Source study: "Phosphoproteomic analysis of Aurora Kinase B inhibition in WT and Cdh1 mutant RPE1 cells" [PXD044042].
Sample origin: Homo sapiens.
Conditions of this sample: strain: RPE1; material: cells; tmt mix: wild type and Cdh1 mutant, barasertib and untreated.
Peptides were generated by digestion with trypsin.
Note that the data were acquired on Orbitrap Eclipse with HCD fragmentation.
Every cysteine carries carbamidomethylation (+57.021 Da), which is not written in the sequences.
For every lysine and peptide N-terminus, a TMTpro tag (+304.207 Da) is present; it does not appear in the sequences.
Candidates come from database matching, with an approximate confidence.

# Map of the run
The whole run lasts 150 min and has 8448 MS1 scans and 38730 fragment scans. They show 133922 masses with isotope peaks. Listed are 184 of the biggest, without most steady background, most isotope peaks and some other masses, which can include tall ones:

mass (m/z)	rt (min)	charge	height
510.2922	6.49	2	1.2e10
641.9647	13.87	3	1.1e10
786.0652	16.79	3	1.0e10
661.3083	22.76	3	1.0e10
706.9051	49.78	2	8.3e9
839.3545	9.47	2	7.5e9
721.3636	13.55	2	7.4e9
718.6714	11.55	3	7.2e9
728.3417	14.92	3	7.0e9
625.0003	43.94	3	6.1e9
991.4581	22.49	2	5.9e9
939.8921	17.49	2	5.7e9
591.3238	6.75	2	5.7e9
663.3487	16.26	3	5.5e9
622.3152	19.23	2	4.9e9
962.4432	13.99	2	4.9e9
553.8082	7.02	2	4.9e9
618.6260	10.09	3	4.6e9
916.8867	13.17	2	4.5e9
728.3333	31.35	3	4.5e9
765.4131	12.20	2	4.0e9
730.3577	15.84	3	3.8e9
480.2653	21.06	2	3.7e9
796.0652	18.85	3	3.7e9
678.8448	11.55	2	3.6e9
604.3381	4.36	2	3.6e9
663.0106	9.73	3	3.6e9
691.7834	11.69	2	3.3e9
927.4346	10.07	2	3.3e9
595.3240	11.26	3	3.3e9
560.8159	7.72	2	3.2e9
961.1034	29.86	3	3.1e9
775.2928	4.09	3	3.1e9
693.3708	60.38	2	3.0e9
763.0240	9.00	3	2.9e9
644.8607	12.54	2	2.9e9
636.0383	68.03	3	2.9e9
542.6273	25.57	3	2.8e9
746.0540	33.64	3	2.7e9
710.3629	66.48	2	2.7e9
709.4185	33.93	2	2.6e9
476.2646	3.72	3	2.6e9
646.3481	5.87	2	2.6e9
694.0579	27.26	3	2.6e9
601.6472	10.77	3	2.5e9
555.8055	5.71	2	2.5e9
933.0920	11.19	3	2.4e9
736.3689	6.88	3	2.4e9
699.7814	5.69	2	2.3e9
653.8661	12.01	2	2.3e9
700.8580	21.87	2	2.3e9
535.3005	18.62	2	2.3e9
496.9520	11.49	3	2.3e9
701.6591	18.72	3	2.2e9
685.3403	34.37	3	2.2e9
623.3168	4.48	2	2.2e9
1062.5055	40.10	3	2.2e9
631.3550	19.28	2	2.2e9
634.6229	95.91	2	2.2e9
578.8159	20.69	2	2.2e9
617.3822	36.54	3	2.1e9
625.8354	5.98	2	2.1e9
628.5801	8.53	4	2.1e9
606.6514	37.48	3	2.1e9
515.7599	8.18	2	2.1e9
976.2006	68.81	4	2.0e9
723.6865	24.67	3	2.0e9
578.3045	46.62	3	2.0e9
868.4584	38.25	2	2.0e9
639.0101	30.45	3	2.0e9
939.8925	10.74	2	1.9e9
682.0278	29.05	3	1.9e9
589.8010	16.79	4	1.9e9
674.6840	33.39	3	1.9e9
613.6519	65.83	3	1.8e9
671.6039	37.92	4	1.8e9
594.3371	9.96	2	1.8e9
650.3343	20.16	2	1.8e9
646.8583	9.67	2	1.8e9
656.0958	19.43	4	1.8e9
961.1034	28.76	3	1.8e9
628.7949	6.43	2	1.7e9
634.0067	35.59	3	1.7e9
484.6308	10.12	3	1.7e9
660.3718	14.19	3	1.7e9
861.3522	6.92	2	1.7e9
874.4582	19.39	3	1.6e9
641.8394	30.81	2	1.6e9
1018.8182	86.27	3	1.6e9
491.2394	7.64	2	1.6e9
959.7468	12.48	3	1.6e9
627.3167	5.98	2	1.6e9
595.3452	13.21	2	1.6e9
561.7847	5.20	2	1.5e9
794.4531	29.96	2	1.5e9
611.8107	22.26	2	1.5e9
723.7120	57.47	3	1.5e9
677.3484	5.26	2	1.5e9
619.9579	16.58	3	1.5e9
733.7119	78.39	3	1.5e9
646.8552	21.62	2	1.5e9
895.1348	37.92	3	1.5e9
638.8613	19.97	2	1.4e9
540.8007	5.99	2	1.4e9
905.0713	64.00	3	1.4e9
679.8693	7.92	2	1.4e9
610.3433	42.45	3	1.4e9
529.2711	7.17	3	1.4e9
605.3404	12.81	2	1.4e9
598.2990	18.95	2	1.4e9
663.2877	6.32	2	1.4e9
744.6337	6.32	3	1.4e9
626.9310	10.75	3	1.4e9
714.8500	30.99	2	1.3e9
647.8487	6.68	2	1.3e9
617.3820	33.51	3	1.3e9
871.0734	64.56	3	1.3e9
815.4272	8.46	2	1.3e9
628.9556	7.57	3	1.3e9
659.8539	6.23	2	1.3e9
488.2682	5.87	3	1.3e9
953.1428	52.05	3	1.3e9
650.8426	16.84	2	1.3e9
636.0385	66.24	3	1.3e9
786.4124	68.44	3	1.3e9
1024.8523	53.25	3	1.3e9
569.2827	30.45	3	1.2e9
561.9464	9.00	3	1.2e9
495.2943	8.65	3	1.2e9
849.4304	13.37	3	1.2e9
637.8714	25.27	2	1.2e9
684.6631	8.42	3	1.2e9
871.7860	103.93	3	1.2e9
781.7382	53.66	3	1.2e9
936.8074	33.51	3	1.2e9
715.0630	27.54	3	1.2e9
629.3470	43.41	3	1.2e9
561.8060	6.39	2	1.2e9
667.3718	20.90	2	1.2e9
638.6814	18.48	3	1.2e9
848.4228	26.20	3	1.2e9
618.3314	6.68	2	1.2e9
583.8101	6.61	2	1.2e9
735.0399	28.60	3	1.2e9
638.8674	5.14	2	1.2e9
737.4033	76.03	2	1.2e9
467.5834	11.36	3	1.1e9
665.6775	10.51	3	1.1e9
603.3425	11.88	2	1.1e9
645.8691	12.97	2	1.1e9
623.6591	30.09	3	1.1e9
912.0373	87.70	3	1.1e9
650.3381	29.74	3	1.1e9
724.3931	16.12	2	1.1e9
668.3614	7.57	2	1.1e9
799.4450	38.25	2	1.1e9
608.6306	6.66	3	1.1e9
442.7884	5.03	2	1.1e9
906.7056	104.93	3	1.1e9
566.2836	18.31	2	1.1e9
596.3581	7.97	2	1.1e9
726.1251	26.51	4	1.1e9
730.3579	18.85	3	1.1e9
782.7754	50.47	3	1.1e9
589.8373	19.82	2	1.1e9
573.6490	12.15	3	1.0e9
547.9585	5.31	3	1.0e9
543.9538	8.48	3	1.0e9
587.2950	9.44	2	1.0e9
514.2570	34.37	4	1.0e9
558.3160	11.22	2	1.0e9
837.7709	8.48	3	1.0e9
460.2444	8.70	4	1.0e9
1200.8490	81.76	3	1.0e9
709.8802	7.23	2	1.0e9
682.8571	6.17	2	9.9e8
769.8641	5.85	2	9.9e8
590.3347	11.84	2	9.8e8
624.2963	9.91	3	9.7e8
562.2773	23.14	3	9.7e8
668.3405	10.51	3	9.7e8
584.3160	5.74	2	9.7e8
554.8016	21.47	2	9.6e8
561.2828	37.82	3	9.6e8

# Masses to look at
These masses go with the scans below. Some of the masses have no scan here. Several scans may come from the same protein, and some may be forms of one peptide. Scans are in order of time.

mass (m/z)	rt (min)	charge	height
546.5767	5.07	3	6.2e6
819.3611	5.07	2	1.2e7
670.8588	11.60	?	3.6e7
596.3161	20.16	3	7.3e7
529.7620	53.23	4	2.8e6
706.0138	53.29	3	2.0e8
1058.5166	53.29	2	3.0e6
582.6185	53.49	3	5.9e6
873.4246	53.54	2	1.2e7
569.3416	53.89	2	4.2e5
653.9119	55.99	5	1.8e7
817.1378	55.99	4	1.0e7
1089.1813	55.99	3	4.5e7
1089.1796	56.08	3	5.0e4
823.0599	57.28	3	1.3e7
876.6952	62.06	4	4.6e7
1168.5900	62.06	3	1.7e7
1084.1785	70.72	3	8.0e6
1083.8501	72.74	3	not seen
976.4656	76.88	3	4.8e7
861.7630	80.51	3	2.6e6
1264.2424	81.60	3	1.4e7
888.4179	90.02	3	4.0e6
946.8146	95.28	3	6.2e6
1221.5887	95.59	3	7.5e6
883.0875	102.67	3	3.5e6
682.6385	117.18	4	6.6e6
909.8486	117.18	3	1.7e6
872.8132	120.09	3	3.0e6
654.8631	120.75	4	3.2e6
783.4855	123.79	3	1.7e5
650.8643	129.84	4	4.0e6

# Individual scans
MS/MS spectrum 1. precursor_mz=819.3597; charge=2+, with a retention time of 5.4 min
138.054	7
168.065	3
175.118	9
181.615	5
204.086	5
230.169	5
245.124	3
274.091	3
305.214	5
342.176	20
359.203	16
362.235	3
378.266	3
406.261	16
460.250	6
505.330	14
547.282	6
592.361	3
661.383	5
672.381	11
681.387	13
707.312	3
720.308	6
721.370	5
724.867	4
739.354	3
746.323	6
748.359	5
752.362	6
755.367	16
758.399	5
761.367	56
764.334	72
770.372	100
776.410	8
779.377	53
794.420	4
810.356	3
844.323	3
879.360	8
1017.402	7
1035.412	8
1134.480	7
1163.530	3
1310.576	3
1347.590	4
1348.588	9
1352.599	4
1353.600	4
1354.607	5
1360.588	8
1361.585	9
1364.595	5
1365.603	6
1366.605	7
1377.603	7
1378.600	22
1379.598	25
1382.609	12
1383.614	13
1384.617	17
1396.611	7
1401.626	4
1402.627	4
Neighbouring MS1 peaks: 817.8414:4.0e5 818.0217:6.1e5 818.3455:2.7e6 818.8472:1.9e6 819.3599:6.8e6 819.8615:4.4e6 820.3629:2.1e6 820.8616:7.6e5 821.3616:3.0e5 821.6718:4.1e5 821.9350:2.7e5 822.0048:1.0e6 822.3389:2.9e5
Potential peptides:
1. TVSS[Phospho]DGCSTPSR (prob. 0.98)
Fragment ions: 175.118 [y1], 245.124 [y2-NH3], 305.214 [whole tag], 342.176 [y3-NH3], 359.203 [y3], 378.266 [a1], 406.261 [b1], 460.250 [y4], 505.330 [b2], 547.282 [y5], 592.361 [b3], 661.383 [b4-H3PO4], 707.312 [y6], 746.323 [y7-H2O], 764.334 [y7], 770.372 [prec-H3PO4 2+], 776.410 [b5-H3PO4], 810.356 [prec-H2O 2+], 879.360 [y8], 1035.412 [y10-H3PO4], 1134.480 [y11-H3PO4]

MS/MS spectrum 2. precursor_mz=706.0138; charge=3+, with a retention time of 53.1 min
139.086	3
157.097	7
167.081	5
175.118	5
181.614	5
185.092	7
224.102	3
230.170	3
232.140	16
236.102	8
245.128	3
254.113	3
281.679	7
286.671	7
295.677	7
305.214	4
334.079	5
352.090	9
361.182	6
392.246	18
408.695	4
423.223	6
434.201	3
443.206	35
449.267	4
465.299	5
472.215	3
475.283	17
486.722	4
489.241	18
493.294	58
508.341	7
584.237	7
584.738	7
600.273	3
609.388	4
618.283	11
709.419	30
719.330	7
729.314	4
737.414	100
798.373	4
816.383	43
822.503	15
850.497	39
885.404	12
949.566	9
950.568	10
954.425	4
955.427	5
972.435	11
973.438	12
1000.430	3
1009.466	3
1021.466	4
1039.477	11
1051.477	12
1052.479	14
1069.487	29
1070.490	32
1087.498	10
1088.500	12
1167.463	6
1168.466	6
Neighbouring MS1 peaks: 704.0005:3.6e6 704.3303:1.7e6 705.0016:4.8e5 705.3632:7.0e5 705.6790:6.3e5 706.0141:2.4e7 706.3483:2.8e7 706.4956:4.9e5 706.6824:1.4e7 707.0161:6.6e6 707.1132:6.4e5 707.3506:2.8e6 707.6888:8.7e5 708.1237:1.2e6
Potential peptides:
1. STPFIVPSS[Phospho]PTEQEGR (prob. 0.98)
Fragment ions: 157.097 [int. PS-CO], 167.081 [int. PS-H2O], 175.118 [y1], 185.092 [int. PS], 232.140 [y2], 245.128 [int. PF], 305.214 [whole tag], 334.079 [int. PSS[Phospho]-H2O], 352.090 [int. PSS[Phospho]], 361.182 [y3], 392.246 [b1], 408.695 [y7 2+], 443.206 [y8-H3PO4 2+], 465.299 [a2], 472.215 [y4-NH3], 475.283 [b2-H2O], 486.722 [y9-H3PO4 2+], 489.241 [y4], 493.294 [b2], 584.237 [y10 2+], 584.738 [y10 2+ isotope], 600.273 [y5-H2O], 618.283 [y5], 709.419 [a4], 719.330 [y6], 737.414 [b4], 798.373 [y7-H2O], 816.383 [y7], 822.503 [a5], 850.497 [b5], 885.404 [y8-H3PO4], 949.566 [b6], 950.568 [b6 isotope], 972.435 [y9-H3PO4], 973.438 [y9-H3PO4 isotope], 1069.487 [y10-H3PO4], 1070.490 [y10-H3PO4 isotope], 1167.463 [y10], 1168.466 [y10 isotope]

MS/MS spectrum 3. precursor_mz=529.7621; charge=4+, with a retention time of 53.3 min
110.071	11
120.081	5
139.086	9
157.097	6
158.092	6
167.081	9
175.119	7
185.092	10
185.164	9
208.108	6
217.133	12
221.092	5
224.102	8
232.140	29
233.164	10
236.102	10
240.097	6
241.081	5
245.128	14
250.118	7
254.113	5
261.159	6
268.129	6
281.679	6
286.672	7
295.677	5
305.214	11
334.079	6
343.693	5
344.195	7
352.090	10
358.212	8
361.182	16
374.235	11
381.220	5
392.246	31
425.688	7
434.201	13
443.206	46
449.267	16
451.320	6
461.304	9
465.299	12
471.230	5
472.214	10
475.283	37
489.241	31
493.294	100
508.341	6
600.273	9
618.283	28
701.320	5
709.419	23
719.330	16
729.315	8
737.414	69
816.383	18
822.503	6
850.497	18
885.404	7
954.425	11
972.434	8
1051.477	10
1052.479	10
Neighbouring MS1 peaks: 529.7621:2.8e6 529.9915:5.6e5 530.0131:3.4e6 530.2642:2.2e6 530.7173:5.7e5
The same neutral mass as scan 2, in a different charge state and at about the same time. Recurring here: that scan's b5, y1, y2, y3, y4, y5, y6 and y7.
Potential peptides:
1. STPFIVPSS[Phospho]PTEQEGR (prob. 0.95)
Fragment ions: 120.081 [immonium F], 157.097 [int. PS-CO], 158.092 [y1-NH3], 167.081 [int. PS-H2O], 175.119 [y1], 185.092 [int. PS], 217.133 [int. PF-CO], 232.140 [y2], 233.164 [int. FI-CO], 245.128 [int. PF], 261.159 [int. FI], 305.214 [whole tag], 334.079 [int. PSS[Phospho]-H2O], 352.090 [int. PSS[Phospho]], 358.212 [int. PFI], 361.182 [y3], 392.246 [b1], 443.206 [y8-H3PO4 2+], 465.299 [a2], 471.230 [y4-H2O], 472.214 [y4-NH3], 475.283 [b2-H2O], 489.241 [y4], 493.294 [b2], 600.273 [y5-H2O], 618.283 [y5], 701.320 [y6-H2O], 709.419 [a4], 719.330 [y6], 737.414 [b4], 816.383 [y7], 822.503 [a5], 850.497 [b5], 885.404 [y8-H3PO4], 972.434 [y9-H3PO4]

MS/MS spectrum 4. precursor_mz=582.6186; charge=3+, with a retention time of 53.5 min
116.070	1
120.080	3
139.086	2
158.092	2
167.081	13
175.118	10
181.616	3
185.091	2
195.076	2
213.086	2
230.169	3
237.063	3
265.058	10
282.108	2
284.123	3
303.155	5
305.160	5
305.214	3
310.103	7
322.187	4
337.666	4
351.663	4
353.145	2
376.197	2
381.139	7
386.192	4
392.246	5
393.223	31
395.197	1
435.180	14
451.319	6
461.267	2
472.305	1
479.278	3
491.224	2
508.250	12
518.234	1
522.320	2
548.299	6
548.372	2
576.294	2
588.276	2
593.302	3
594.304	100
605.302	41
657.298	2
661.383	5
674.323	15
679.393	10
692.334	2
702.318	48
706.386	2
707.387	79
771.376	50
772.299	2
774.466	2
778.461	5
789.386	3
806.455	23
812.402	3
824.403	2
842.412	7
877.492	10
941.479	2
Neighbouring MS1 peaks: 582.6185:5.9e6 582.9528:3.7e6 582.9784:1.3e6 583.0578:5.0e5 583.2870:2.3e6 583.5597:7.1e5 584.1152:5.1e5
Potential peptides:
1. SSDLVAPS[Phospho]PDAFR (prob. 0.99)
Fragment ions: 120.080 [immonium F], 158.092 [y1-NH3], 175.118 [y1], 185.091 [int. PD-CO], 213.086 [int. PD], 237.063 [int. PS[Phospho]-CO], 265.058 [int. PS[Phospho]], 284.123 [int. PDA], 303.155 [y5 2+], 305.160 [y2-NH3], 305.214 [whole tag], 322.187 [y2], 337.666 [y6-H3PO4 2+], 376.197 [y3-NH3], 386.192 [y7-H3PO4 2+], 392.246 [b1], 393.223 [y3], 435.180 [y7 2+], 461.267 [b2-H2O], 479.278 [b2], 491.224 [y4-NH3], 508.250 [y4], 576.294 [b3-H2O], 588.276 [y5-NH3], 594.304 [b3], 605.302 [y5], 674.323 [y6-H3PO4], 679.393 [a4], 707.387 [b4], 771.376 [y7-H3PO4], 772.299 [y6], 778.461 [a5], 806.455 [b5], 842.412 [y8-H3PO4], 877.492 [b6], 941.479 [y9-H3PO4]

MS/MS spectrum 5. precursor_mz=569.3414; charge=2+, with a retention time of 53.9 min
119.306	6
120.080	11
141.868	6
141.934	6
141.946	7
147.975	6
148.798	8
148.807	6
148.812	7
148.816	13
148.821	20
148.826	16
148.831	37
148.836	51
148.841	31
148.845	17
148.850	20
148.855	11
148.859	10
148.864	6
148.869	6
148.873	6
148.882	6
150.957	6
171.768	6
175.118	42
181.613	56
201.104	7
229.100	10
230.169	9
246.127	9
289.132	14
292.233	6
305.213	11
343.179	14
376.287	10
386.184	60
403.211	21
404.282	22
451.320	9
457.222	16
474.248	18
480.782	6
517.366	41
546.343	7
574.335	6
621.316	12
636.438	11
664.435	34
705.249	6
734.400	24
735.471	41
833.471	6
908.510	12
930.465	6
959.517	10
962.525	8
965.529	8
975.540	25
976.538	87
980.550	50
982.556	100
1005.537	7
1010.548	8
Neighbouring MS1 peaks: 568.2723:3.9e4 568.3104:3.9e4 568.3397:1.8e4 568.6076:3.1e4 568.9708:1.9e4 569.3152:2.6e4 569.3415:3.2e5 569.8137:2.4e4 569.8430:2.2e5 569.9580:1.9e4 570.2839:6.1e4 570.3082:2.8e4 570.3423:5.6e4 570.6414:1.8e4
Potential peptides:
1. VLFAPMR (prob. 0.99)
Fragment ions: 120.080 [immonium F], 175.118 [y1], 289.132 [y2-NH3], 305.213 [whole tag], 376.287 [a1], 386.184 [y3-NH3], 403.211 [y3], 404.282 [b1], 457.222 [y4-NH3], 474.248 [y4], 517.366 [b2], 621.316 [y5], 636.438 [a3], 664.435 [b3], 734.400 [y6], 735.471 [b4]

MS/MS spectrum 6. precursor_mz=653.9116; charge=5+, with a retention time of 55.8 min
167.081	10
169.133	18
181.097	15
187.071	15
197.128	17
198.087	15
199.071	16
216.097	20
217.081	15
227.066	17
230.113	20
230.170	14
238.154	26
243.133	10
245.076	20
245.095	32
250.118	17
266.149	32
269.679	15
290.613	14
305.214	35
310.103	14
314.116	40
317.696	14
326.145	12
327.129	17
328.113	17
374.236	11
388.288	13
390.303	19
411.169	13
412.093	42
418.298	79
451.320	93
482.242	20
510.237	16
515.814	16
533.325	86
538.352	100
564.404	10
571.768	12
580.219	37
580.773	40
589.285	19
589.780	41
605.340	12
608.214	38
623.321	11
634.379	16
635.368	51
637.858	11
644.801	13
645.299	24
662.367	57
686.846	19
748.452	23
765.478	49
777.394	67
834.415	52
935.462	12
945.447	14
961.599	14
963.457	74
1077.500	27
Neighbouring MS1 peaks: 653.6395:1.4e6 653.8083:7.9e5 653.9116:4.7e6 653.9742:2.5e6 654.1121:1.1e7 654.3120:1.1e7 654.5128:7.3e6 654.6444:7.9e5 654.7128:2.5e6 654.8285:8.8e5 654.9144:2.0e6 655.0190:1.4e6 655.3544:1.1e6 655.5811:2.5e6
Potential peptides:
1. IDEDGENTQIEDTEPM[Oxidation]S[Phospho]PVLNSK (prob. 0.95)
Fragment ions: 169.133 [int. PV-CO], 187.071 [int. GE], 197.128 [int. PV], 198.087 [int. NT-H2O], 199.071 [int. DT-H2O], 216.097 [int. NT], 217.081 [int. DT], 227.066 [int. DE-H2O], 230.113 [int. TQ], 243.133 [int. IE], 245.076 [int. DE], 245.095 [int. PM[Oxidation]], 269.679 [y2 2+], 305.214 [whole tag], 317.696 [y3-H2O 2+], 374.236 [y4-H2O 2+], 390.303 [a1], 412.093 [int. PM[Oxidation]S[Phospho]], 418.298 [b1], 451.320 [y1], 515.814 [y7-H3PO4 2+], 533.325 [b2], 538.352 [y2], 608.214 [int. PM[Oxidation]S[Phospho]PV], 634.379 [a3], 635.368 [y3-NH3], 637.858 [y9-H3PO4 2+], 662.367 [b3], 686.846 [y9 2+], 748.452 [y4-NH3], 765.478 [y4], 777.394 [b4], 834.415 [b5], 935.462 [a6], 945.447 [b6-H2O], 961.599 [y6], 963.457 [b6], 1077.500 [b7]

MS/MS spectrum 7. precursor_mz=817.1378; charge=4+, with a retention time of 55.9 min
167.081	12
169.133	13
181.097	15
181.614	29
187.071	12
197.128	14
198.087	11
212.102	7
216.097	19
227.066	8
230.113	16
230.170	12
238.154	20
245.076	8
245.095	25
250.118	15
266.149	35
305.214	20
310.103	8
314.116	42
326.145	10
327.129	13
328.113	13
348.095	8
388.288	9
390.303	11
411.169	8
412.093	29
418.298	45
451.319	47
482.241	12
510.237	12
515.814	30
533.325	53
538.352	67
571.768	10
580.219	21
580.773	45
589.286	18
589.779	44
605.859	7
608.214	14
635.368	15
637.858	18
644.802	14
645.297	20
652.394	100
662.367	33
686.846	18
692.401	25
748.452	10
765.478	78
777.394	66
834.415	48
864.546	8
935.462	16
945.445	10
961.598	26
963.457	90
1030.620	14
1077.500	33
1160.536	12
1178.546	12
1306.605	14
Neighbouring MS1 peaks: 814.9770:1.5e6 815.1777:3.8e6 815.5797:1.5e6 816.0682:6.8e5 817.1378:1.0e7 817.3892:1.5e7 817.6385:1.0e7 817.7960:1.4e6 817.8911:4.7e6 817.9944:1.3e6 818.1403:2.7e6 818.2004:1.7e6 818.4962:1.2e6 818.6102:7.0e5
Same neutral mass as scan 6, at another charge and at about the same time. Recurring here: scan 6's b5, b6, b7, y1, y2, y4, y6 and y9 2+.
Potential peptides:
1. IDEDGENTQIEDTEPM[Oxidation]S[Phospho]PVLNSK (prob. 0.99)
Fragment ions: 169.133 [int. PV-CO], 187.071 [int. GE], 197.128 [int. PV], 198.087 [int. NT-H2O], 212.102 [int. TQ-H2O], 216.097 [int. NT], 227.066 [int. DE-H2O], 230.113 [int. TQ], 245.076 [int. DE], 245.095 [int. PM[Oxidation]], 305.214 [whole tag], 390.303 [a1], 412.093 [int. PM[Oxidation]S[Phospho]], 418.298 [b1], 451.319 [y1], 515.814 [y7-H3PO4 2+], 533.325 [b2], 538.352 [y2], 608.214 [int. PM[Oxidation]S[Phospho]PV], 635.368 [y3-NH3], 637.858 [y9-H3PO4 2+], 652.394 [y3], 662.367 [b3], 686.846 [y9 2+], 748.452 [y4-NH3], 765.478 [y4], 777.394 [b4], 834.415 [b5], 864.546 [y5], 935.462 [a6], 945.445 [b6-H2O], 961.598 [y6], 963.457 [b6], 1030.620 [y7-H3PO4], 1077.500 [b7], 1160.536 [b8-H2O], 1178.546 [b8], 1306.605 [b9]

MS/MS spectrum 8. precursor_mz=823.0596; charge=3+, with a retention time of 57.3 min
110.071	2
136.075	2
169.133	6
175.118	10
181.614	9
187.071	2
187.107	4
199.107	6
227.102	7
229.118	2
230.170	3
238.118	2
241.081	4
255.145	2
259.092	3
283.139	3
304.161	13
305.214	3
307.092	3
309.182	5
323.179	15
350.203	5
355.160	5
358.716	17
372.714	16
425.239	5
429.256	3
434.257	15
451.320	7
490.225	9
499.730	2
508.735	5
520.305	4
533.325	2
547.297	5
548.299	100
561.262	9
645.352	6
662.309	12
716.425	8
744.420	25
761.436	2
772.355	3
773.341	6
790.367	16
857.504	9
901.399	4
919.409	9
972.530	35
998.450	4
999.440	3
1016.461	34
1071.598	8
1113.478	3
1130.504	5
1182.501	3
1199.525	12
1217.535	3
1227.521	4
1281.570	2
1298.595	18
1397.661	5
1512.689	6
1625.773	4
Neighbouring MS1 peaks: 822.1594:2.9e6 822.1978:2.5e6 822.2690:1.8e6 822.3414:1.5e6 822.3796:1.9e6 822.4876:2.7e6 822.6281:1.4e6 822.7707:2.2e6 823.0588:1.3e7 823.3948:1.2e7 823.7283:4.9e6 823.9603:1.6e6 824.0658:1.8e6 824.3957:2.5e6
Potential peptides:
1. ENPVLDVVS[Phospho]NPEQTAGEER (prob. 0.99)
Fragment ions: 175.118 [y1], 187.071 [int. GE], 199.107 [int. PE-CO], 227.102 [int. PE], 229.118 [int. LD], 241.081 [int. EE-H2O], 259.092 [int. EE], 304.161 [y2], 305.214 [whole tag], 355.160 [int. PEQ], 425.239 [int. PVLD], 434.257 [b1], 490.225 [y4], 499.730 [y9-H2O 2+], 508.735 [y9 2+], 520.305 [a2], 548.299 [b2], 561.262 [y5], 645.352 [b3], 662.309 [y6], 716.425 [a4], 744.420 [b4], 772.355 [y7-H2O], 773.341 [y7-NH3], 790.367 [y7], 857.504 [b5], 901.399 [y8-H2O], 919.409 [y8], 972.530 [b6], 998.450 [y9-H2O], 999.440 [y9-NH3], 1016.461 [y9], 1071.598 [b7], 1113.478 [y10-NH3], 1130.504 [y10], 1199.525 [y11-H3PO4], 1298.595 [y12-H3PO4], 1397.661 [y13-H3PO4], 1512.689 [y14-H3PO4], 1625.773 [y15-H3PO4]

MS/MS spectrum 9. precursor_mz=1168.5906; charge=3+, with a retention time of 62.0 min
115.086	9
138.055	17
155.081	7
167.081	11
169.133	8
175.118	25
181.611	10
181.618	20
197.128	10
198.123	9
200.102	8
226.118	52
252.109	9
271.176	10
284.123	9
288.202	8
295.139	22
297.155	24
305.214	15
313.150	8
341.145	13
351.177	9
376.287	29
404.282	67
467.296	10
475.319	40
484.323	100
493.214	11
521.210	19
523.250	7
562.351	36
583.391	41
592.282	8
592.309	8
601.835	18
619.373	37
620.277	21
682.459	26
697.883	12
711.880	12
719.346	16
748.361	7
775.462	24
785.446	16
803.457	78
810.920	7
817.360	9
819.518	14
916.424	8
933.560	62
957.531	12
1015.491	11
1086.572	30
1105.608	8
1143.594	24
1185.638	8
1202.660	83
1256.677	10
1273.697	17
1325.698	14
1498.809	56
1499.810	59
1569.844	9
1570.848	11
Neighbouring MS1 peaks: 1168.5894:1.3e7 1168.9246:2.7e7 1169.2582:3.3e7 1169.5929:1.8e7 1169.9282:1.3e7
Potential peptides:
1. VASGPSPGEGIS[Phospho]PQSAQAPQAPGDNHVVPVLR (prob. 0.90)
2. VASGPSPGEGISPQS[Phospho]AQAPQAPGDNHVVPVLR (prob. 0.05)
Fragment ions (top candidate): 155.081 [int. GP], 169.133 [int. VP-CO], 175.118 [y1], 197.128 [int. VP], 198.123 [int. PQ-CO], 200.102 [int. AQ], 226.118 [int. PQ], 252.109 [int. NH], 271.176 [y2-NH3], 284.123 [int. PGE], 288.202 [y2], 295.139 [int. PQS-H2O], 297.155 [int. QAP], 305.214 [whole tag], 313.150 [int. PQS], 341.145 [int. PGEG], 351.177 [int. NHV], 376.287 [a1], 404.282 [b1], 467.296 [y4-NH3], 475.319 [b2], 484.323 [y4], 521.210 [int. PGDNH], 562.351 [b3], 583.391 [y5], 601.835 [y11 2+], 619.373 [b4], 620.277 [int. PGDNHV], 682.459 [y6], 775.462 [a6], 785.446 [b6-H2O], 803.457 [b6], 819.518 [y7], 933.560 [y8], 957.531 [b8], 1086.572 [b9], 1105.608 [y10], 1143.594 [b10], 1185.638 [y11-NH3], 1202.660 [y11], 1256.677 [b11], 1273.697 [y12], 1325.698 [b12-H3PO4], 1498.809 [y14], 1499.810 [y14 isotope], 1569.844 [y15], 1570.848 [y15 isotope]

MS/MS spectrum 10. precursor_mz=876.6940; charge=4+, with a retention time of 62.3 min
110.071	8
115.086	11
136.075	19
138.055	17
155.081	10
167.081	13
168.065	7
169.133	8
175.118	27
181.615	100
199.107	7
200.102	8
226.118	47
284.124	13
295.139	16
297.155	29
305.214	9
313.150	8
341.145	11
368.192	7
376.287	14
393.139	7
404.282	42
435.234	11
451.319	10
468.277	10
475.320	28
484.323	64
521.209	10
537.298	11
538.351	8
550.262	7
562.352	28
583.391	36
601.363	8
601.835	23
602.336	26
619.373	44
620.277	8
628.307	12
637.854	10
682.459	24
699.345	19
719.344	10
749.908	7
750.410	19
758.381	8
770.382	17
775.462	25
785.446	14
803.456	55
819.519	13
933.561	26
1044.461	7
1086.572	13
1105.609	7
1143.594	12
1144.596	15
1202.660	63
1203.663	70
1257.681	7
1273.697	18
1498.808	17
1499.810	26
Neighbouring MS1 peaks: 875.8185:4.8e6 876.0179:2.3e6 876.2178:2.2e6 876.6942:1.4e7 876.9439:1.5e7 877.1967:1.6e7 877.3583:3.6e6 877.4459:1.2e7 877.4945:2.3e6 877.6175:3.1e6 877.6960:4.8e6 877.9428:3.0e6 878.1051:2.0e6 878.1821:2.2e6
The same neutral mass as scan 9, at another charge and at about the same time. Shared peaks include scan 9's y6, y7, y8, y10, y11, y11 2+, y12 and y14.
Potential peptides:
1. VASGPSPGEGIS[Phospho]PQSAQAPQAPGDNHVVPVLR (prob. 0.85)
2. VASGPSPGEGISPQS[Phospho]AQAPQAPGDNHVVPVLR (prob. 0.15)
Fragment ions (top candidate): 110.071 [immonium H], 155.081 [int. GP], 175.118 [y1], 200.102 [int. AQ], 226.118 [int. PQ], 284.124 [int. PGE], 295.139 [int. PQS-H2O], 297.155 [int. QAP], 305.214 [whole tag], 313.150 [int. PQS], 341.145 [int. PGEG], 368.192 [int. AQAP], 376.287 [a1], 404.282 [b1], 475.320 [b2], 484.323 [y4], 521.209 [int. PGDNH], 562.352 [b3], 583.391 [y5], 601.363 [b4-H2O], 601.835 [y11 2+], 602.336 [y11 2+ isotope], 619.373 [b4], 620.277 [int. PGDNHV], 682.459 [y6], 749.908 [y14 2+], 775.462 [a6], 785.446 [b6-H2O], 803.456 [b6], 819.519 [y7], 933.561 [y8], 1086.572 [b9], 1105.609 [y10], 1143.594 [b10], 1144.596 [b10 isotope], 1202.660 [y11], 1203.663 [y11 isotope], 1273.697 [y12], 1498.808 [y14], 1499.810 [y14 isotope]

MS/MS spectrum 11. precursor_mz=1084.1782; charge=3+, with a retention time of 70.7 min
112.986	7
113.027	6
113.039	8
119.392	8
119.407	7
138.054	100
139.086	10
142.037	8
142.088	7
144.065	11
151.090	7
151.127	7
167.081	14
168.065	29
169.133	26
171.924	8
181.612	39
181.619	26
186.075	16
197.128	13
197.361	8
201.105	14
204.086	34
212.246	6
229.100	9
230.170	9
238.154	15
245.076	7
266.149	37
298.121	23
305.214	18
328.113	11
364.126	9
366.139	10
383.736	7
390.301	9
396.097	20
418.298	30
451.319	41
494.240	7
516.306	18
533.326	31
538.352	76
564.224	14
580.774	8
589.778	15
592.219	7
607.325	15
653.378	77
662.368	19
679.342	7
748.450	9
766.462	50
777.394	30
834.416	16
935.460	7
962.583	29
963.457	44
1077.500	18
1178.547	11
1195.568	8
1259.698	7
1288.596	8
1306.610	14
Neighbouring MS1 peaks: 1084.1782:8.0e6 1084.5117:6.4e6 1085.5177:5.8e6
Relative to scan 6, this peptide measures about 15.01 Da lighter. Shared peaks include scan 6's b2, b3, b4, b5, b6, b7, y1 and y2.
Potential peptides:
1. IDEDGENTQIEDT[Phospho]EPMSPVLN[Deamidated]SK (prob. 0.90)
Fragment ions: 169.133 [int. PV-CO], 197.128 [int. PV], 201.105 [int. PM-CO], 229.100 [int. PM], 245.076 [int. DE], 305.214 [whole tag], 383.736 [y4 2+], 390.301 [a1], 418.298 [b1], 451.319 [y1], 516.306 [y7-H2O 2+], 533.326 [b2], 538.352 [y2], 653.378 [y3], 662.368 [b3], 748.450 [y4-H2O], 766.462 [y4], 777.394 [b4], 834.416 [b5], 935.460 [a6], 962.583 [y6], 963.457 [b6], 1077.500 [b7], 1178.547 [b8], 1259.698 [y9-H2O], 1288.596 [b9-H2O], 1306.610 [b9]

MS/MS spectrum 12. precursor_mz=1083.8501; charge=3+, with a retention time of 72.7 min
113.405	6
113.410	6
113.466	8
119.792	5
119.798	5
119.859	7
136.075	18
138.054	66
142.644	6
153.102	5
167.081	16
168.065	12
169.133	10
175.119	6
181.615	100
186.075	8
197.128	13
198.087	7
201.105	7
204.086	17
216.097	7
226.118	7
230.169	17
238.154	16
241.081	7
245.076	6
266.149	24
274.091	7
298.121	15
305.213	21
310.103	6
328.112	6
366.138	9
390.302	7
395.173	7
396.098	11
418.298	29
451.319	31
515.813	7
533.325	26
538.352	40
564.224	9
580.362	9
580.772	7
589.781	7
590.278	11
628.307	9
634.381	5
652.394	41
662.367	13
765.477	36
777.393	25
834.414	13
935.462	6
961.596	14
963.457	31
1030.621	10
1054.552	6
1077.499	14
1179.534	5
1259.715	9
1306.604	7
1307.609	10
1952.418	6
Compared with scan 11, the neutral mass is about 0.98 Da lighter. Shared peaks include scan 11's b3, b4, b5, b6, b7, b9, y1 and y2. Moved by the same mass: scan 11's y3 to 652.394, y4 to 765.477, y6 to 961.596.
Potential peptides:
1. IDEDGENTQIEDTEPMS[Phospho]PVLNSK (prob. 0.98)
Fragment ions: 305.213 [whole tag], 390.302 [a1], 396.098 [int. PMS[Phospho]], 418.298 [b1], 451.319 [y1], 515.813 [y7-H3PO4 2+], 533.325 [b2], 538.352 [y2], 634.381 [y3-H2O], 652.394 [y3], 662.367 [b3], 765.477 [y4], 777.393 [b4], 834.414 [b5], 935.462 [a6], 961.596 [y6], 963.457 [b6], 1030.621 [y7-H3PO4], 1077.499 [b7], 1306.604 [b9], 1307.609 [b9 isotope]

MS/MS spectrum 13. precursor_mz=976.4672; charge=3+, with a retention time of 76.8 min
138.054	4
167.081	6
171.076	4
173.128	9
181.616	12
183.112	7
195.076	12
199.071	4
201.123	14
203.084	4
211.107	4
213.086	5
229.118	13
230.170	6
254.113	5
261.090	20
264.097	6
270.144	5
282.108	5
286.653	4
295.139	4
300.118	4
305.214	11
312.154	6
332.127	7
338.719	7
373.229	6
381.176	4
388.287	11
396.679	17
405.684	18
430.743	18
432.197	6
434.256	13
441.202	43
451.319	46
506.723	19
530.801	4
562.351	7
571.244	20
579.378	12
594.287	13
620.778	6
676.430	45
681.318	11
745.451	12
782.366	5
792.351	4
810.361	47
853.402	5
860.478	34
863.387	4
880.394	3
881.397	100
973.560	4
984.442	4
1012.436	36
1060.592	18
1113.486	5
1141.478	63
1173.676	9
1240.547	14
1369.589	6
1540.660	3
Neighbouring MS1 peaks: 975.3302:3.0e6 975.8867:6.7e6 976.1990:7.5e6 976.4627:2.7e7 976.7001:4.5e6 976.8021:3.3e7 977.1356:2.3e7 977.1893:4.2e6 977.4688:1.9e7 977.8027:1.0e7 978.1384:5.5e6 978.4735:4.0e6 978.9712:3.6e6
Potential peptides:
1. ECSEAMEVETSVISIDS[Phospho]PQK (prob. 0.99)
Fragment ions: 173.128 [int. IS-CO], 183.112 [int. IS-H2O], 201.123 [int. IS], 203.084 [int. AM], 211.107 [int. EV-H2O], 229.118 [int. EV], 261.090 [int. ME], 305.214 [whole tag], 332.127 [int. EAM], 338.719 [y3 2+], 373.229 [y4-H3PO4 2+], 430.743 [y5-H3PO4 2+], 434.256 [b1], 451.319 [y1], 530.801 [y7-H3PO4 2+], 562.351 [y2-NH3], 579.378 [y2], 594.287 [b2], 676.430 [y3], 681.318 [b3], 745.451 [y4-H3PO4], 782.366 [a4], 792.351 [b4-H2O], 810.361 [b4], 853.402 [a5], 860.478 [y5-H3PO4], 863.387 [b5-H2O], 881.397 [b5], 973.560 [y6-H3PO4], 984.442 [a6], 1012.436 [b6], 1060.592 [y7-H3PO4], 1113.486 [a7], 1141.478 [b7], 1173.676 [y8-H3PO4], 1240.547 [b8], 1369.589 [b9]

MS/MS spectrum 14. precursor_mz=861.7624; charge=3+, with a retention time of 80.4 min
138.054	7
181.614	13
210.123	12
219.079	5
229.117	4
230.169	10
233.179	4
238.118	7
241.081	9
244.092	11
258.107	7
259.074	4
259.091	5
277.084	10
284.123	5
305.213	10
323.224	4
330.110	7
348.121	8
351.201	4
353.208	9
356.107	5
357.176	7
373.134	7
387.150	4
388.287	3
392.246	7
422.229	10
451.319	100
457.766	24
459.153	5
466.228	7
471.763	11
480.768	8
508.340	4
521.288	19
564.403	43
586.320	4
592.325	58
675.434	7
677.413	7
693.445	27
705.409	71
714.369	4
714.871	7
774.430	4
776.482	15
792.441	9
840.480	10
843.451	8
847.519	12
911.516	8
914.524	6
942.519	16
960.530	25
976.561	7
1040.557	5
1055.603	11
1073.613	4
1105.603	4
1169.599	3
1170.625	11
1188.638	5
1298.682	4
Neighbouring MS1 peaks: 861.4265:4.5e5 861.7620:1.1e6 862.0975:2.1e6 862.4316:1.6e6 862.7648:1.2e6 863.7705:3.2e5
Potential peptides:
1. SEALSS[Phospho]VLDQEEAM[Oxidation]EIK (prob. 0.98)
Fragment ions: 219.079 [int. AM[Oxidation]], 229.117 [int. LD], 241.081 [int. EE-H2O], 244.092 [int. DQ], 258.107 [int. QE], 259.074 [int. M[Oxidation]E-H2O], 259.091 [int. EE], 277.084 [int. M[Oxidation]E], 305.213 [whole tag], 330.110 [int. EAM[Oxidation]-H2O], 348.121 [int. EAM[Oxidation]], 357.176 [int. LDQ], 373.134 [int. DQE], 387.150 [int. QEE], 392.246 [b1], 451.319 [y1], 521.288 [b2], 564.403 [y2], 592.325 [b3], 675.434 [y3-H2O], 677.413 [a4], 693.445 [y3], 705.409 [b4], 774.430 [b5-H2O], 776.482 [y4-CH4SO], 792.441 [b5], 840.480 [y4], 847.519 [y5-CH4SO], 911.516 [y5], 960.530 [b7-H3PO4], 976.561 [y6-CH4SO], 1040.557 [y6], 1073.613 [b8-H3PO4], 1105.603 [y7-CH4SO], 1169.599 [y7], 1188.638 [b9-H3PO4]

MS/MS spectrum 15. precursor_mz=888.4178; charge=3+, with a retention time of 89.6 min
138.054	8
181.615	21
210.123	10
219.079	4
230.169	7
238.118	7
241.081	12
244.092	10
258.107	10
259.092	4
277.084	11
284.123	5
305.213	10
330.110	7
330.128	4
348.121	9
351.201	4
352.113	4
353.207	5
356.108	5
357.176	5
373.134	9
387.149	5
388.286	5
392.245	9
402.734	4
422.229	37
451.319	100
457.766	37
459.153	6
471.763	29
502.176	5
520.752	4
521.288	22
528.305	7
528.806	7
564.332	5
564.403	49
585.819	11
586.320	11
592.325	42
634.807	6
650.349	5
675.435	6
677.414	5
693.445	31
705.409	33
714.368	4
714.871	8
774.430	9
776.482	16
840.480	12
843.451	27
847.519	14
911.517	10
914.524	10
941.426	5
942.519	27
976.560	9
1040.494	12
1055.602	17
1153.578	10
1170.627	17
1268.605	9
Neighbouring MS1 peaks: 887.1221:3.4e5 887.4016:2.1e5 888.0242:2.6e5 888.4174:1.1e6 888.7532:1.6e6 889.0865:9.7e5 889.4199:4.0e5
Relative to scan 14, this peptide measures about 79.97 Da heavier. Recurring here: that scan's b2, b3, b4, y1, y2, y3, y4 and y5.
Potential peptides:
1. SEALS[Phospho]S[Phospho]VLDQEEAM[Oxidation]EIK (prob. 0.99)
Fragment ions: 219.079 [int. AM[Oxidation]], 241.081 [int. EE-H2O], 244.092 [int. DQ], 258.107 [int. QE], 259.092 [int. EE], 277.084 [int. M[Oxidation]E], 305.213 [whole tag], 330.110 [int. EAM[Oxidation]-H2O], 330.128 [int. EEA], 348.121 [int. EAM[Oxidation]], 357.176 [int. LDQ], 373.134 [int. DQE], 387.149 [int. QEE], 392.245 [b1], 451.319 [y1], 502.176 [int. DQEE], 521.288 [b2], 564.332 [a3], 564.403 [y2], 592.325 [b3], 675.435 [y3-H2O], 677.414 [a4], 693.445 [y3], 705.409 [b4], 774.430 [b5-H3PO4], 776.482 [y4-CH4SO], 840.480 [y4], 847.519 [y5-CH4SO], 911.517 [y5], 941.426 [b6-H3PO4], 976.560 [y6-CH4SO], 1040.494 [b7-H3PO4], 1153.578 [b8-H3PO4], 1268.605 [b9-H3PO4]

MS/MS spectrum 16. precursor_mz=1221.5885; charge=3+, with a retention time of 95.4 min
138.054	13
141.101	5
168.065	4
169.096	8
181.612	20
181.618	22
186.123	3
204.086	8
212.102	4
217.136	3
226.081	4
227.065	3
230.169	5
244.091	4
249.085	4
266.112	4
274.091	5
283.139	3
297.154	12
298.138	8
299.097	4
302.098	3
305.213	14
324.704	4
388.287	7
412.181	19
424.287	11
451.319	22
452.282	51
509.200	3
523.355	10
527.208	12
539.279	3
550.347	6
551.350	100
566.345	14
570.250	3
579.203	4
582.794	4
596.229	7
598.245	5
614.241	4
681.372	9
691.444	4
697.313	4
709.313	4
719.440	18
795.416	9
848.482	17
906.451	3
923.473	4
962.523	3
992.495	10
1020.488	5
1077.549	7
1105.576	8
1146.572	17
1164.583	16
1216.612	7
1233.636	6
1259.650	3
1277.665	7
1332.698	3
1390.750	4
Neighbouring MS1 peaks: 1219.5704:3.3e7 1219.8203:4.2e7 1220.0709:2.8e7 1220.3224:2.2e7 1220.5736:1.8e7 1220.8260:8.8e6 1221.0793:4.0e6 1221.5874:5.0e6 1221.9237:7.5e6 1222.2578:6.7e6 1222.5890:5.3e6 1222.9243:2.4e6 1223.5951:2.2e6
Potential peptides:
1. FVPAENDSILMNPAQDGEVQLS[Phospho]QNDDK (prob. 0.99)
Fragment ions: 141.101 [int. PA-CO], 169.096 [int. PA], 212.102 [int. NP], 226.081 [int. EN-H2O], 244.091 [int. EN], 283.139 [int. NPA], 297.154 [int. PAQ], 298.138 [int. PAE], 302.098 [int. DGE], 305.213 [whole tag], 412.181 [int. PAEN], 424.287 [a1], 451.319 [y1], 452.282 [b1], 523.355 [a2], 527.208 [int. PAEND], 551.350 [b2], 566.345 [y2], 598.245 [int. PAQDGE], 614.241 [int. PAENDS], 681.372 [y3], 691.444 [a4], 719.440 [b4], 795.416 [y4], 848.482 [b5], 906.451 [y5-NH3], 923.473 [y5], 962.523 [b6], 992.495 [y6-H3PO4], 1077.549 [b7], 1105.576 [y7-H3PO4], 1146.572 [b8-H2O], 1164.583 [b8], 1233.636 [y8-H3PO4], 1259.650 [b9-H2O], 1277.665 [b9], 1332.698 [y9-H3PO4], 1390.750 [b10]

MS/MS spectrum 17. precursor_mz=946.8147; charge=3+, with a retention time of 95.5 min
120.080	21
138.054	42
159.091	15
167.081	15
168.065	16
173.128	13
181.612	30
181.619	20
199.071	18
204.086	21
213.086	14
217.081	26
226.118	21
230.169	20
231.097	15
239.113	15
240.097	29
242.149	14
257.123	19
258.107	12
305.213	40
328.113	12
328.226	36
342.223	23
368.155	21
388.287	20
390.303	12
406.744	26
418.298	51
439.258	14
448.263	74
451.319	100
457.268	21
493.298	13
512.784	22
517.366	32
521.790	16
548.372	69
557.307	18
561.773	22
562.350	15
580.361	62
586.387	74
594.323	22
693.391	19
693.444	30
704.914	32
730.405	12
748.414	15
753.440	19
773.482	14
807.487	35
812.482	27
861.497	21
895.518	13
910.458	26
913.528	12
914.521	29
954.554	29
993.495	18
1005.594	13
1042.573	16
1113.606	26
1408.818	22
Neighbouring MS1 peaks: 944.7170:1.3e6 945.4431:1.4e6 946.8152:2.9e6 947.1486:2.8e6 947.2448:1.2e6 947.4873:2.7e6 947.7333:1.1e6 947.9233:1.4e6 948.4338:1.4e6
Potential peptides:
1. LVS[Phospho]PETEASEESLQFNLEK (prob. 0.99)
Fragment ions: 120.080 [immonium F], 305.213 [whole tag], 390.303 [a1], 418.298 [b1], 451.319 [y1], 517.366 [b2], 562.350 [y2-H2O], 580.361 [y2], 586.387 [b3-H3PO4], 693.444 [y3], 807.487 [y4], 812.482 [b5-H3PO4], 910.458 [b5], 913.528 [b6-H3PO4], 954.554 [y5], 993.495 [b6-H2O], 1042.573 [b7-H3PO4], 1113.606 [b8-H3PO4]

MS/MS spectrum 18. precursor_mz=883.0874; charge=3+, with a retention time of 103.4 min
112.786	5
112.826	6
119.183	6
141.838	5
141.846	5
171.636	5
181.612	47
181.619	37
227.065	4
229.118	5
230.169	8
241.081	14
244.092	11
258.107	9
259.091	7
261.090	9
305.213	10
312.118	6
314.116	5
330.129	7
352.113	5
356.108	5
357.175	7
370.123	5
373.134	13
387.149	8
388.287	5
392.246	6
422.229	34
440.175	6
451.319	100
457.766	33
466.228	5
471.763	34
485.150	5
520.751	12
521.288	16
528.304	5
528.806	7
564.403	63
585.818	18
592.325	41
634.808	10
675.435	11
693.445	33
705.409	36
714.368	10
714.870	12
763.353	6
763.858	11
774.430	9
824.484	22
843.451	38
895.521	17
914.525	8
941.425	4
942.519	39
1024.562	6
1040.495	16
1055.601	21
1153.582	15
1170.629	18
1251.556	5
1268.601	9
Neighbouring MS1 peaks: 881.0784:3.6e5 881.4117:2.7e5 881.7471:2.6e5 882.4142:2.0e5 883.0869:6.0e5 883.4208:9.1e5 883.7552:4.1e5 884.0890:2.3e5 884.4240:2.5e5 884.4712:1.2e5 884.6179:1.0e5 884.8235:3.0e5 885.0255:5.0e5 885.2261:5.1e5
Relative to scan 15, the neutral mass is about 15.99 Da lighter. Shared peaks include scan 15's b1, b2, b3, b4, y1, y2 and y3. Shifted by that mass: that scan's y4 to 824.484, y5 to 895.521.
Potential peptides:
1. SEALS[Phospho]S[Phospho]VLDQEEAMEIK (prob. 0.99)
Fragment ions: 229.118 [int. LD], 241.081 [int. EE-H2O], 244.092 [int. DQ], 258.107 [int. QE], 259.091 [int. EE], 261.090 [int. ME], 305.213 [whole tag], 312.118 [int. EEA-H2O], 330.129 [int. EEA], 357.175 [int. LDQ], 373.134 [int. DQE], 387.149 [int. QEE], 392.246 [b1], 451.319 [y1], 521.288 [b2], 564.403 [y2], 592.325 [b3], 675.435 [y3-H2O], 693.445 [y3], 705.409 [b4], 774.430 [b5-H3PO4], 824.484 [y4], 895.521 [y5], 941.425 [b6-H3PO4], 1024.562 [y6], 1040.495 [b7-H3PO4], 1153.582 [b8-H3PO4], 1251.556 [b8], 1268.601 [b9-H3PO4]

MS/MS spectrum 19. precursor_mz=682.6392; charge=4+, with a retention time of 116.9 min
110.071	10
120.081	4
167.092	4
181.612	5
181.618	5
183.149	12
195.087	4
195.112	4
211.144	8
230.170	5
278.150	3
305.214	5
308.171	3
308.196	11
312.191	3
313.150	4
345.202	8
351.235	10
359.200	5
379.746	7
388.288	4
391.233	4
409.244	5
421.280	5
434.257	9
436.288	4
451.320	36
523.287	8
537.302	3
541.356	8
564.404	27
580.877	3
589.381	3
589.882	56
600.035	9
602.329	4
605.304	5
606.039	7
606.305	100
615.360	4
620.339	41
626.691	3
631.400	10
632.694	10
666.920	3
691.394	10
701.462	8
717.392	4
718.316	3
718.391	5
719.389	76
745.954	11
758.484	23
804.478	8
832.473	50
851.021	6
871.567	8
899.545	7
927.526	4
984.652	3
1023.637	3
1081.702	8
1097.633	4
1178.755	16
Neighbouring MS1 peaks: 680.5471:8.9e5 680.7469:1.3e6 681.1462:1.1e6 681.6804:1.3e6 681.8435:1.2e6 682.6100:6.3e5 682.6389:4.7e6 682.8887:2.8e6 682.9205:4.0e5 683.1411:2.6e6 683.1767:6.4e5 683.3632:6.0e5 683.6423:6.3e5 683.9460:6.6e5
Potential peptides:
1. EGDIIPPLTGAT[Phospho]PPLIGHLK (prob. 0.98)
Fragment ions: 110.071 [immonium H], 167.092 [int. GH-CO], 183.149 [int. IP-CO], 195.087 [int. GH], 195.112 [int. PP], 211.144 [int. IP], 305.214 [whole tag], 308.171 [int. IGH], 308.196 [int. IPP], 312.191 [int. PLT], 351.235 [y3 2+], 379.746 [y4 2+], 409.244 [int. PPLT], 421.280 [int. IIPP], 434.257 [b1], 436.288 [y5 2+], 451.320 [y1], 537.302 [int. PPLTGA], 541.356 [y7 2+], 564.404 [y2], 589.882 [y8 2+], 606.305 [b3], 615.360 [int. PPLIGH], 631.400 [y9-H3PO4 2+], 632.694 [y15 3+], 666.920 [y10-H3PO4 2+], 691.394 [a4], 701.462 [y3], 719.389 [b4], 745.954 [y12-H3PO4 2+], 758.484 [y4], 804.478 [a5], 832.473 [b5], 851.021 [y14-H3PO4 2+], 871.567 [y5], 899.545 [y15-H3PO4 2+], 984.652 [y6], 1081.702 [y7], 1178.755 [y8]

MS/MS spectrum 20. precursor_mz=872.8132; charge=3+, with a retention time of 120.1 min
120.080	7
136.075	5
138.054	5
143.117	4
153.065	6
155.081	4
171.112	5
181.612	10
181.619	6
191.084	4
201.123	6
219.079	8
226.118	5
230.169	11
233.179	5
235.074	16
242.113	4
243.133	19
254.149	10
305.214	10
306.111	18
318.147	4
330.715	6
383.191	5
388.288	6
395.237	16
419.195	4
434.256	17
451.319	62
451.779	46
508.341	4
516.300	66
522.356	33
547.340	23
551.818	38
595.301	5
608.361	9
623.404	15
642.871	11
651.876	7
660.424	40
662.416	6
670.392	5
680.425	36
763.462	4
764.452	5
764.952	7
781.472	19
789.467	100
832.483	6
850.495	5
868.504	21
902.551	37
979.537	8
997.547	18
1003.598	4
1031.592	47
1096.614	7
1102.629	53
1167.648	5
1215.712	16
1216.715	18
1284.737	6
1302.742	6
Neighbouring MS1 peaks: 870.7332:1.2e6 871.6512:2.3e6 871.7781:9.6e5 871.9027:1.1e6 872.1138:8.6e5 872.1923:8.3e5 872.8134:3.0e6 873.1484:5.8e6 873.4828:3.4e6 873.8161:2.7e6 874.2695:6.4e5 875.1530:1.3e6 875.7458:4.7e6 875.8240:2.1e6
Potential peptides:
1. ELLELEALSM[Oxidation]AVESTGTAK (prob. 0.99)
Fragment ions: 143.117 [int. AV-CO], 171.112 [int. AV], 191.084 [int. M[Oxidation]A-CO], 201.123 [int. LS], 219.079 [int. M[Oxidation]A], 235.074 [int. SM[Oxidation]], 243.133 [int. LE], 305.214 [whole tag], 306.111 [int. SM[Oxidation]A], 318.147 [int. M[Oxidation]AV], 419.195 [int. ALSM[Oxidation]], 434.256 [b1], 451.319 [y1], 522.356 [y2], 547.340 [b2], 623.404 [y3], 660.424 [b3], 662.416 [y4-H2O], 680.425 [y4], 763.462 [y5-H2O], 764.452 [y5-NH3], 781.472 [y5], 789.467 [b4], 850.495 [y6-H2O], 868.504 [y6], 902.551 [b5], 979.537 [y7-H2O], 997.547 [y7], 1003.598 [a6], 1031.592 [b6], 1096.614 [y8], 1102.629 [b7], 1167.648 [y9], 1215.712 [b8], 1216.715 [b8 isotope], 1284.737 [b9-H2O], 1302.742 [b9]

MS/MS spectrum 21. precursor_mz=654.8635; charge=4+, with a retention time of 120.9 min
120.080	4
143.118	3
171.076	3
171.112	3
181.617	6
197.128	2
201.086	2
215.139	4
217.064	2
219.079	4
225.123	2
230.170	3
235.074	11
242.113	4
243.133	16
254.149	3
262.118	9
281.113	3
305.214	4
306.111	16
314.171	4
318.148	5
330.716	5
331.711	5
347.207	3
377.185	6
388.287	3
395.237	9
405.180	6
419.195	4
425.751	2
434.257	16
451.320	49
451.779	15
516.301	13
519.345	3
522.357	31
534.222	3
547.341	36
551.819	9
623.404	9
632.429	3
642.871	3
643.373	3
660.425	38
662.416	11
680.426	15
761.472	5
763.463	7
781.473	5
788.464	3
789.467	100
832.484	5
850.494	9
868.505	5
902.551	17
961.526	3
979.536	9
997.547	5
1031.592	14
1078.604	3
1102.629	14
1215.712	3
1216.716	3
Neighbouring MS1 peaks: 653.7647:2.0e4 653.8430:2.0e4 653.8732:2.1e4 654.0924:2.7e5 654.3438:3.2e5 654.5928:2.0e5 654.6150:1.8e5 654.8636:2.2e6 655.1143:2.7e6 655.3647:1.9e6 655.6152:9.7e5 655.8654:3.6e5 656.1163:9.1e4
Same neutral mass as scan 20, at another charge. The peaks in common include scan 20's b8, y1, y2, y3, y4, y5, y6 and y7.
Potential peptides:
1. ELLELEALSM[Oxidation]AVESTGTAK (prob. 0.99)
Fragment ions: 143.118 [int. AV-CO], 171.112 [int. AV], 201.086 [int. EA], 215.139 [int. LE-CO], 217.064 [int. SM[Oxidation]-H2O], 219.079 [int. M[Oxidation]A], 225.123 [int. LE-H2O], 235.074 [int. SM[Oxidation]], 243.133 [int. LE], 305.214 [whole tag], 306.111 [int. SM[Oxidation]A], 314.171 [int. LEA], 318.148 [int. M[Oxidation]AV], 331.711 [y4-H2O 2+], 405.180 [int. SM[Oxidation]AV], 419.195 [int. ALSM[Oxidation]], 425.751 [y6-H2O 2+], 434.257 [b1], 451.320 [y1], 519.345 [a2], 522.357 [y2], 547.341 [b2], 623.404 [y3], 632.429 [a3], 660.425 [b3], 662.416 [y4-H2O], 680.426 [y4], 761.472 [a4], 763.463 [y5-H2O], 781.473 [y5], 789.467 [b4], 850.494 [y6-H2O], 868.505 [y6], 902.551 [b5], 979.536 [y7-H2O], 997.547 [y7], 1031.592 [b6], 1078.604 [y8-H2O], 1102.629 [b7], 1215.712 [b8], 1216.716 [b8 isotope]

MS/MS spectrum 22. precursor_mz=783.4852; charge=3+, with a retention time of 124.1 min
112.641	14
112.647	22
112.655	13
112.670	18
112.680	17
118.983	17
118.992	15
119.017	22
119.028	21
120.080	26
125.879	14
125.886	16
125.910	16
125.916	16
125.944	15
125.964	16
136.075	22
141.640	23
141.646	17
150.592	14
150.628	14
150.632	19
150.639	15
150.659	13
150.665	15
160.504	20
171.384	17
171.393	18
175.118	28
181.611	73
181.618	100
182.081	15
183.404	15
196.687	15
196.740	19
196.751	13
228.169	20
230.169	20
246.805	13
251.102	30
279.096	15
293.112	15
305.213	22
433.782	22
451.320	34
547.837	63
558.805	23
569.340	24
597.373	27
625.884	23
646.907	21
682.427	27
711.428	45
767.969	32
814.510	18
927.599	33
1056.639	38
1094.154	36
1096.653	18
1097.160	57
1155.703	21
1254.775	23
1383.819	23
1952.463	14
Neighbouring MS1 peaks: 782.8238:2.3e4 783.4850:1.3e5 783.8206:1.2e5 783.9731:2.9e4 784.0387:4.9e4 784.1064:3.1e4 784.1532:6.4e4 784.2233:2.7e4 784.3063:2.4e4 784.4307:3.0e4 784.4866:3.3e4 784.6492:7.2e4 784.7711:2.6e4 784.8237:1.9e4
Potential peptides:
1. KEVEVVEIIQATIIR (prob. 0.99)
Fragment ions: 175.118 [y1], 305.213 [whole tag], 433.782 [b2 2+], 547.837 [b4 2+], 597.373 [b5 2+], 646.907 [b6 2+], 711.428 [b7 2+], 767.969 [b8 2+], 814.510 [y7], 927.599 [y8], 1056.639 [y9], 1155.703 [y10], 1254.775 [y11], 1383.819 [y12]

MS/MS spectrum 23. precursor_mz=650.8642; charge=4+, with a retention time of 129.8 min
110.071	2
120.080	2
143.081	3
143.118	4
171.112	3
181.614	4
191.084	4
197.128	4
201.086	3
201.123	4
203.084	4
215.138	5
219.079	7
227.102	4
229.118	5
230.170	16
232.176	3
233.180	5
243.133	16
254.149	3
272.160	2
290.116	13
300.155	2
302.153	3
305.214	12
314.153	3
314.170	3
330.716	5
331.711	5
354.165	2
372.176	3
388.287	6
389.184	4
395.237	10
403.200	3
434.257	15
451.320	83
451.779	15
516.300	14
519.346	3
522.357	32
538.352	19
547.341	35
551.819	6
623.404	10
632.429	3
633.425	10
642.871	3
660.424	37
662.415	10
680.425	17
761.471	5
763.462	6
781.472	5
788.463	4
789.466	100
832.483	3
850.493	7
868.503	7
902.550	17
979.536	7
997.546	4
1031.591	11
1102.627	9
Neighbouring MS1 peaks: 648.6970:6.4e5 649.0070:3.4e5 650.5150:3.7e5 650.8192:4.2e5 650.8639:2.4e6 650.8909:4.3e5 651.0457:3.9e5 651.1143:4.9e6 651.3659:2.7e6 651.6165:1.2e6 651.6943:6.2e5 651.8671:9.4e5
Against scan 20, this peptide measures about 15.99 Da lighter. Shared peaks include that scan's b7, y1, y2, y3, y4, y5, y6 and y7.
Potential peptides:
1. ELLELEALSMAVESTGTAK (prob. 0.99)
Fragment ions: 143.118 [int. AV-CO], 171.112 [int. AV], 191.084 [int. SM-CO], 201.086 [int. EA], 201.123 [int. LS], 203.084 [int. MA], 215.138 [int. LE-CO], 219.079 [int. SM], 229.118 [int. VE], 243.133 [int. LE], 254.149 [int. ALS-H2O], 272.160 [int. ALS], 290.116 [int. SMA], 300.155 [int. AVE], 302.153 [int. MAV], 305.214 [whole tag], 314.170 [int. LEA], 331.711 [y4-H2O 2+], 354.165 [int. ELE-H2O], 372.176 [int. ELE], 389.184 [int. SMAV], 403.200 [int. ALSM], 434.257 [b1], 451.320 [y1], 519.346 [a2], 522.357 [y2], 547.341 [b2], 623.404 [y3], 632.429 [a3], 660.424 [b3], 662.415 [y4-H2O], 680.425 [y4], 761.471 [a4], 763.462 [y5-H2O], 781.472 [y5], 789.466 [b4], 850.493 [y6-H2O], 868.503 [y6], 902.550 [b5], 979.536 [y7-H2O], 997.546 [y7], 1031.591 [b6], 1102.627 [b7]

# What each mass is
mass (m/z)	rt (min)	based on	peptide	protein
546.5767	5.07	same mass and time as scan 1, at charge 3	TVSS[Phospho]DGCSTPSR	TP53BP1
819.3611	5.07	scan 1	TVSS[Phospho]DGCSTPSR	TP53BP1
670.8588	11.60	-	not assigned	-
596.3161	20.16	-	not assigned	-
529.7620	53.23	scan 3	STPFIVPSS[Phospho]PTEQEGR	TP53BP1
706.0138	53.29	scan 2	STPFIVPSS[Phospho]PTEQEGR	TP53BP1
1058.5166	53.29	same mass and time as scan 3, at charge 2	STPFIVPSS[Phospho]PTEQEGR	TP53BP1
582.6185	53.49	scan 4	SSDLVAPS[Phospho]PDAFR	TP53BP1
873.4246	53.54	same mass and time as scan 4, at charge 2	SSDLVAPS[Phospho]PDAFR	TP53BP1
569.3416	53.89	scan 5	VLFAPMR	MVP
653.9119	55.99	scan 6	IDEDGENTQIEDTEPM[Oxidation]S[Phospho]PVLNSK	TP53BP1
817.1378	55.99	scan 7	IDEDGENTQIEDTEPM[Oxidation]S[Phospho]PVLNSK	TP53BP1
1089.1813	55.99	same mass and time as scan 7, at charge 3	IDEDGENTQIEDTEPM[Oxidation]S[Phospho]PVLNSK	TP53BP1
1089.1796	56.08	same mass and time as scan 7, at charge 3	IDEDGENTQIEDTEPM[Oxidation]S[Phospho]PVLNSK	TP53BP1
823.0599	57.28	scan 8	ENPVLDVVS[Phospho]NPEQTAGEER	TP53BP1
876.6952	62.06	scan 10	VASGPSPGEGIS[Phospho]PQSAQAPQAPGDNHVVPVLR (site uncertain)	MVP
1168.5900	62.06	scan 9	VASGPSPGEGIS[Phospho]PQSAQAPQAPGDNHVVPVLR (site uncertain)	MVP
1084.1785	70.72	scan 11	IDEDGENTQIEDT[Phospho]EPMSPVLN[Deamidated]SK	TP53BP1
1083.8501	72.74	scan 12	IDEDGENTQIEDTEPMS[Phospho]PVLNSK	TP53BP1
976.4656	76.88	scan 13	ECSEAMEVETSVISIDS[Phospho]PQK	TP53BP1
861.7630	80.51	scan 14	SEALSS[Phospho]VLDQEEAM[Oxidation]EIK	TP53BP1
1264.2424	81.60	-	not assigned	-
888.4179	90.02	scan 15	SEALS[Phospho]S[Phospho]VLDQEEAM[Oxidation]EIK	TP53BP1
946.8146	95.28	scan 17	LVS[Phospho]PETEASEESLQFNLEK	TP53BP1
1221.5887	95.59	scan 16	FVPAENDSILMNPAQDGEVQLS[Phospho]QNDDK	TP53BP1
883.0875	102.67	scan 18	SEALS[Phospho]S[Phospho]VLDQEEAMEIK	TP53BP1
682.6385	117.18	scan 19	EGDIIPPLTGAT[Phospho]PPLIGHLK	TP53BP1
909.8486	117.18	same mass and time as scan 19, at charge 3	EGDIIPPLTGAT[Phospho]PPLIGHLK	TP53BP1
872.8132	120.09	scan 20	ELLELEALSM[Oxidation]AVESTGTAK	MVP
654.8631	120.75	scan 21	ELLELEALSM[Oxidation]AVESTGTAK	MVP
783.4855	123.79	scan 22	KEVEVVEIIQATIIR	MVP
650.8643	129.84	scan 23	ELLELEALSMAVESTGTAK	MVP

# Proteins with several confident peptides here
- Scans 1, 2, 3, 4, 6, 7, 8, 11, 12, 13, 14, 15, 16, 17, 18 and 19: 10 peptides of TP53-binding protein 1 (TP53BP1, Q12888). These scans cover residues 55-73, 313-324, 359-387, 536-585, 635-651, 711-730, 911-930 and 991-1009 of its 1972 residues.
- Scans 5, 9, 10, 20, 21, 22 and 23: 4 peptides of Major vault protein (MVP, Q14764). These scans cover residues 43-49, 155-169, 705-723 and 862-893 of its 893 residues.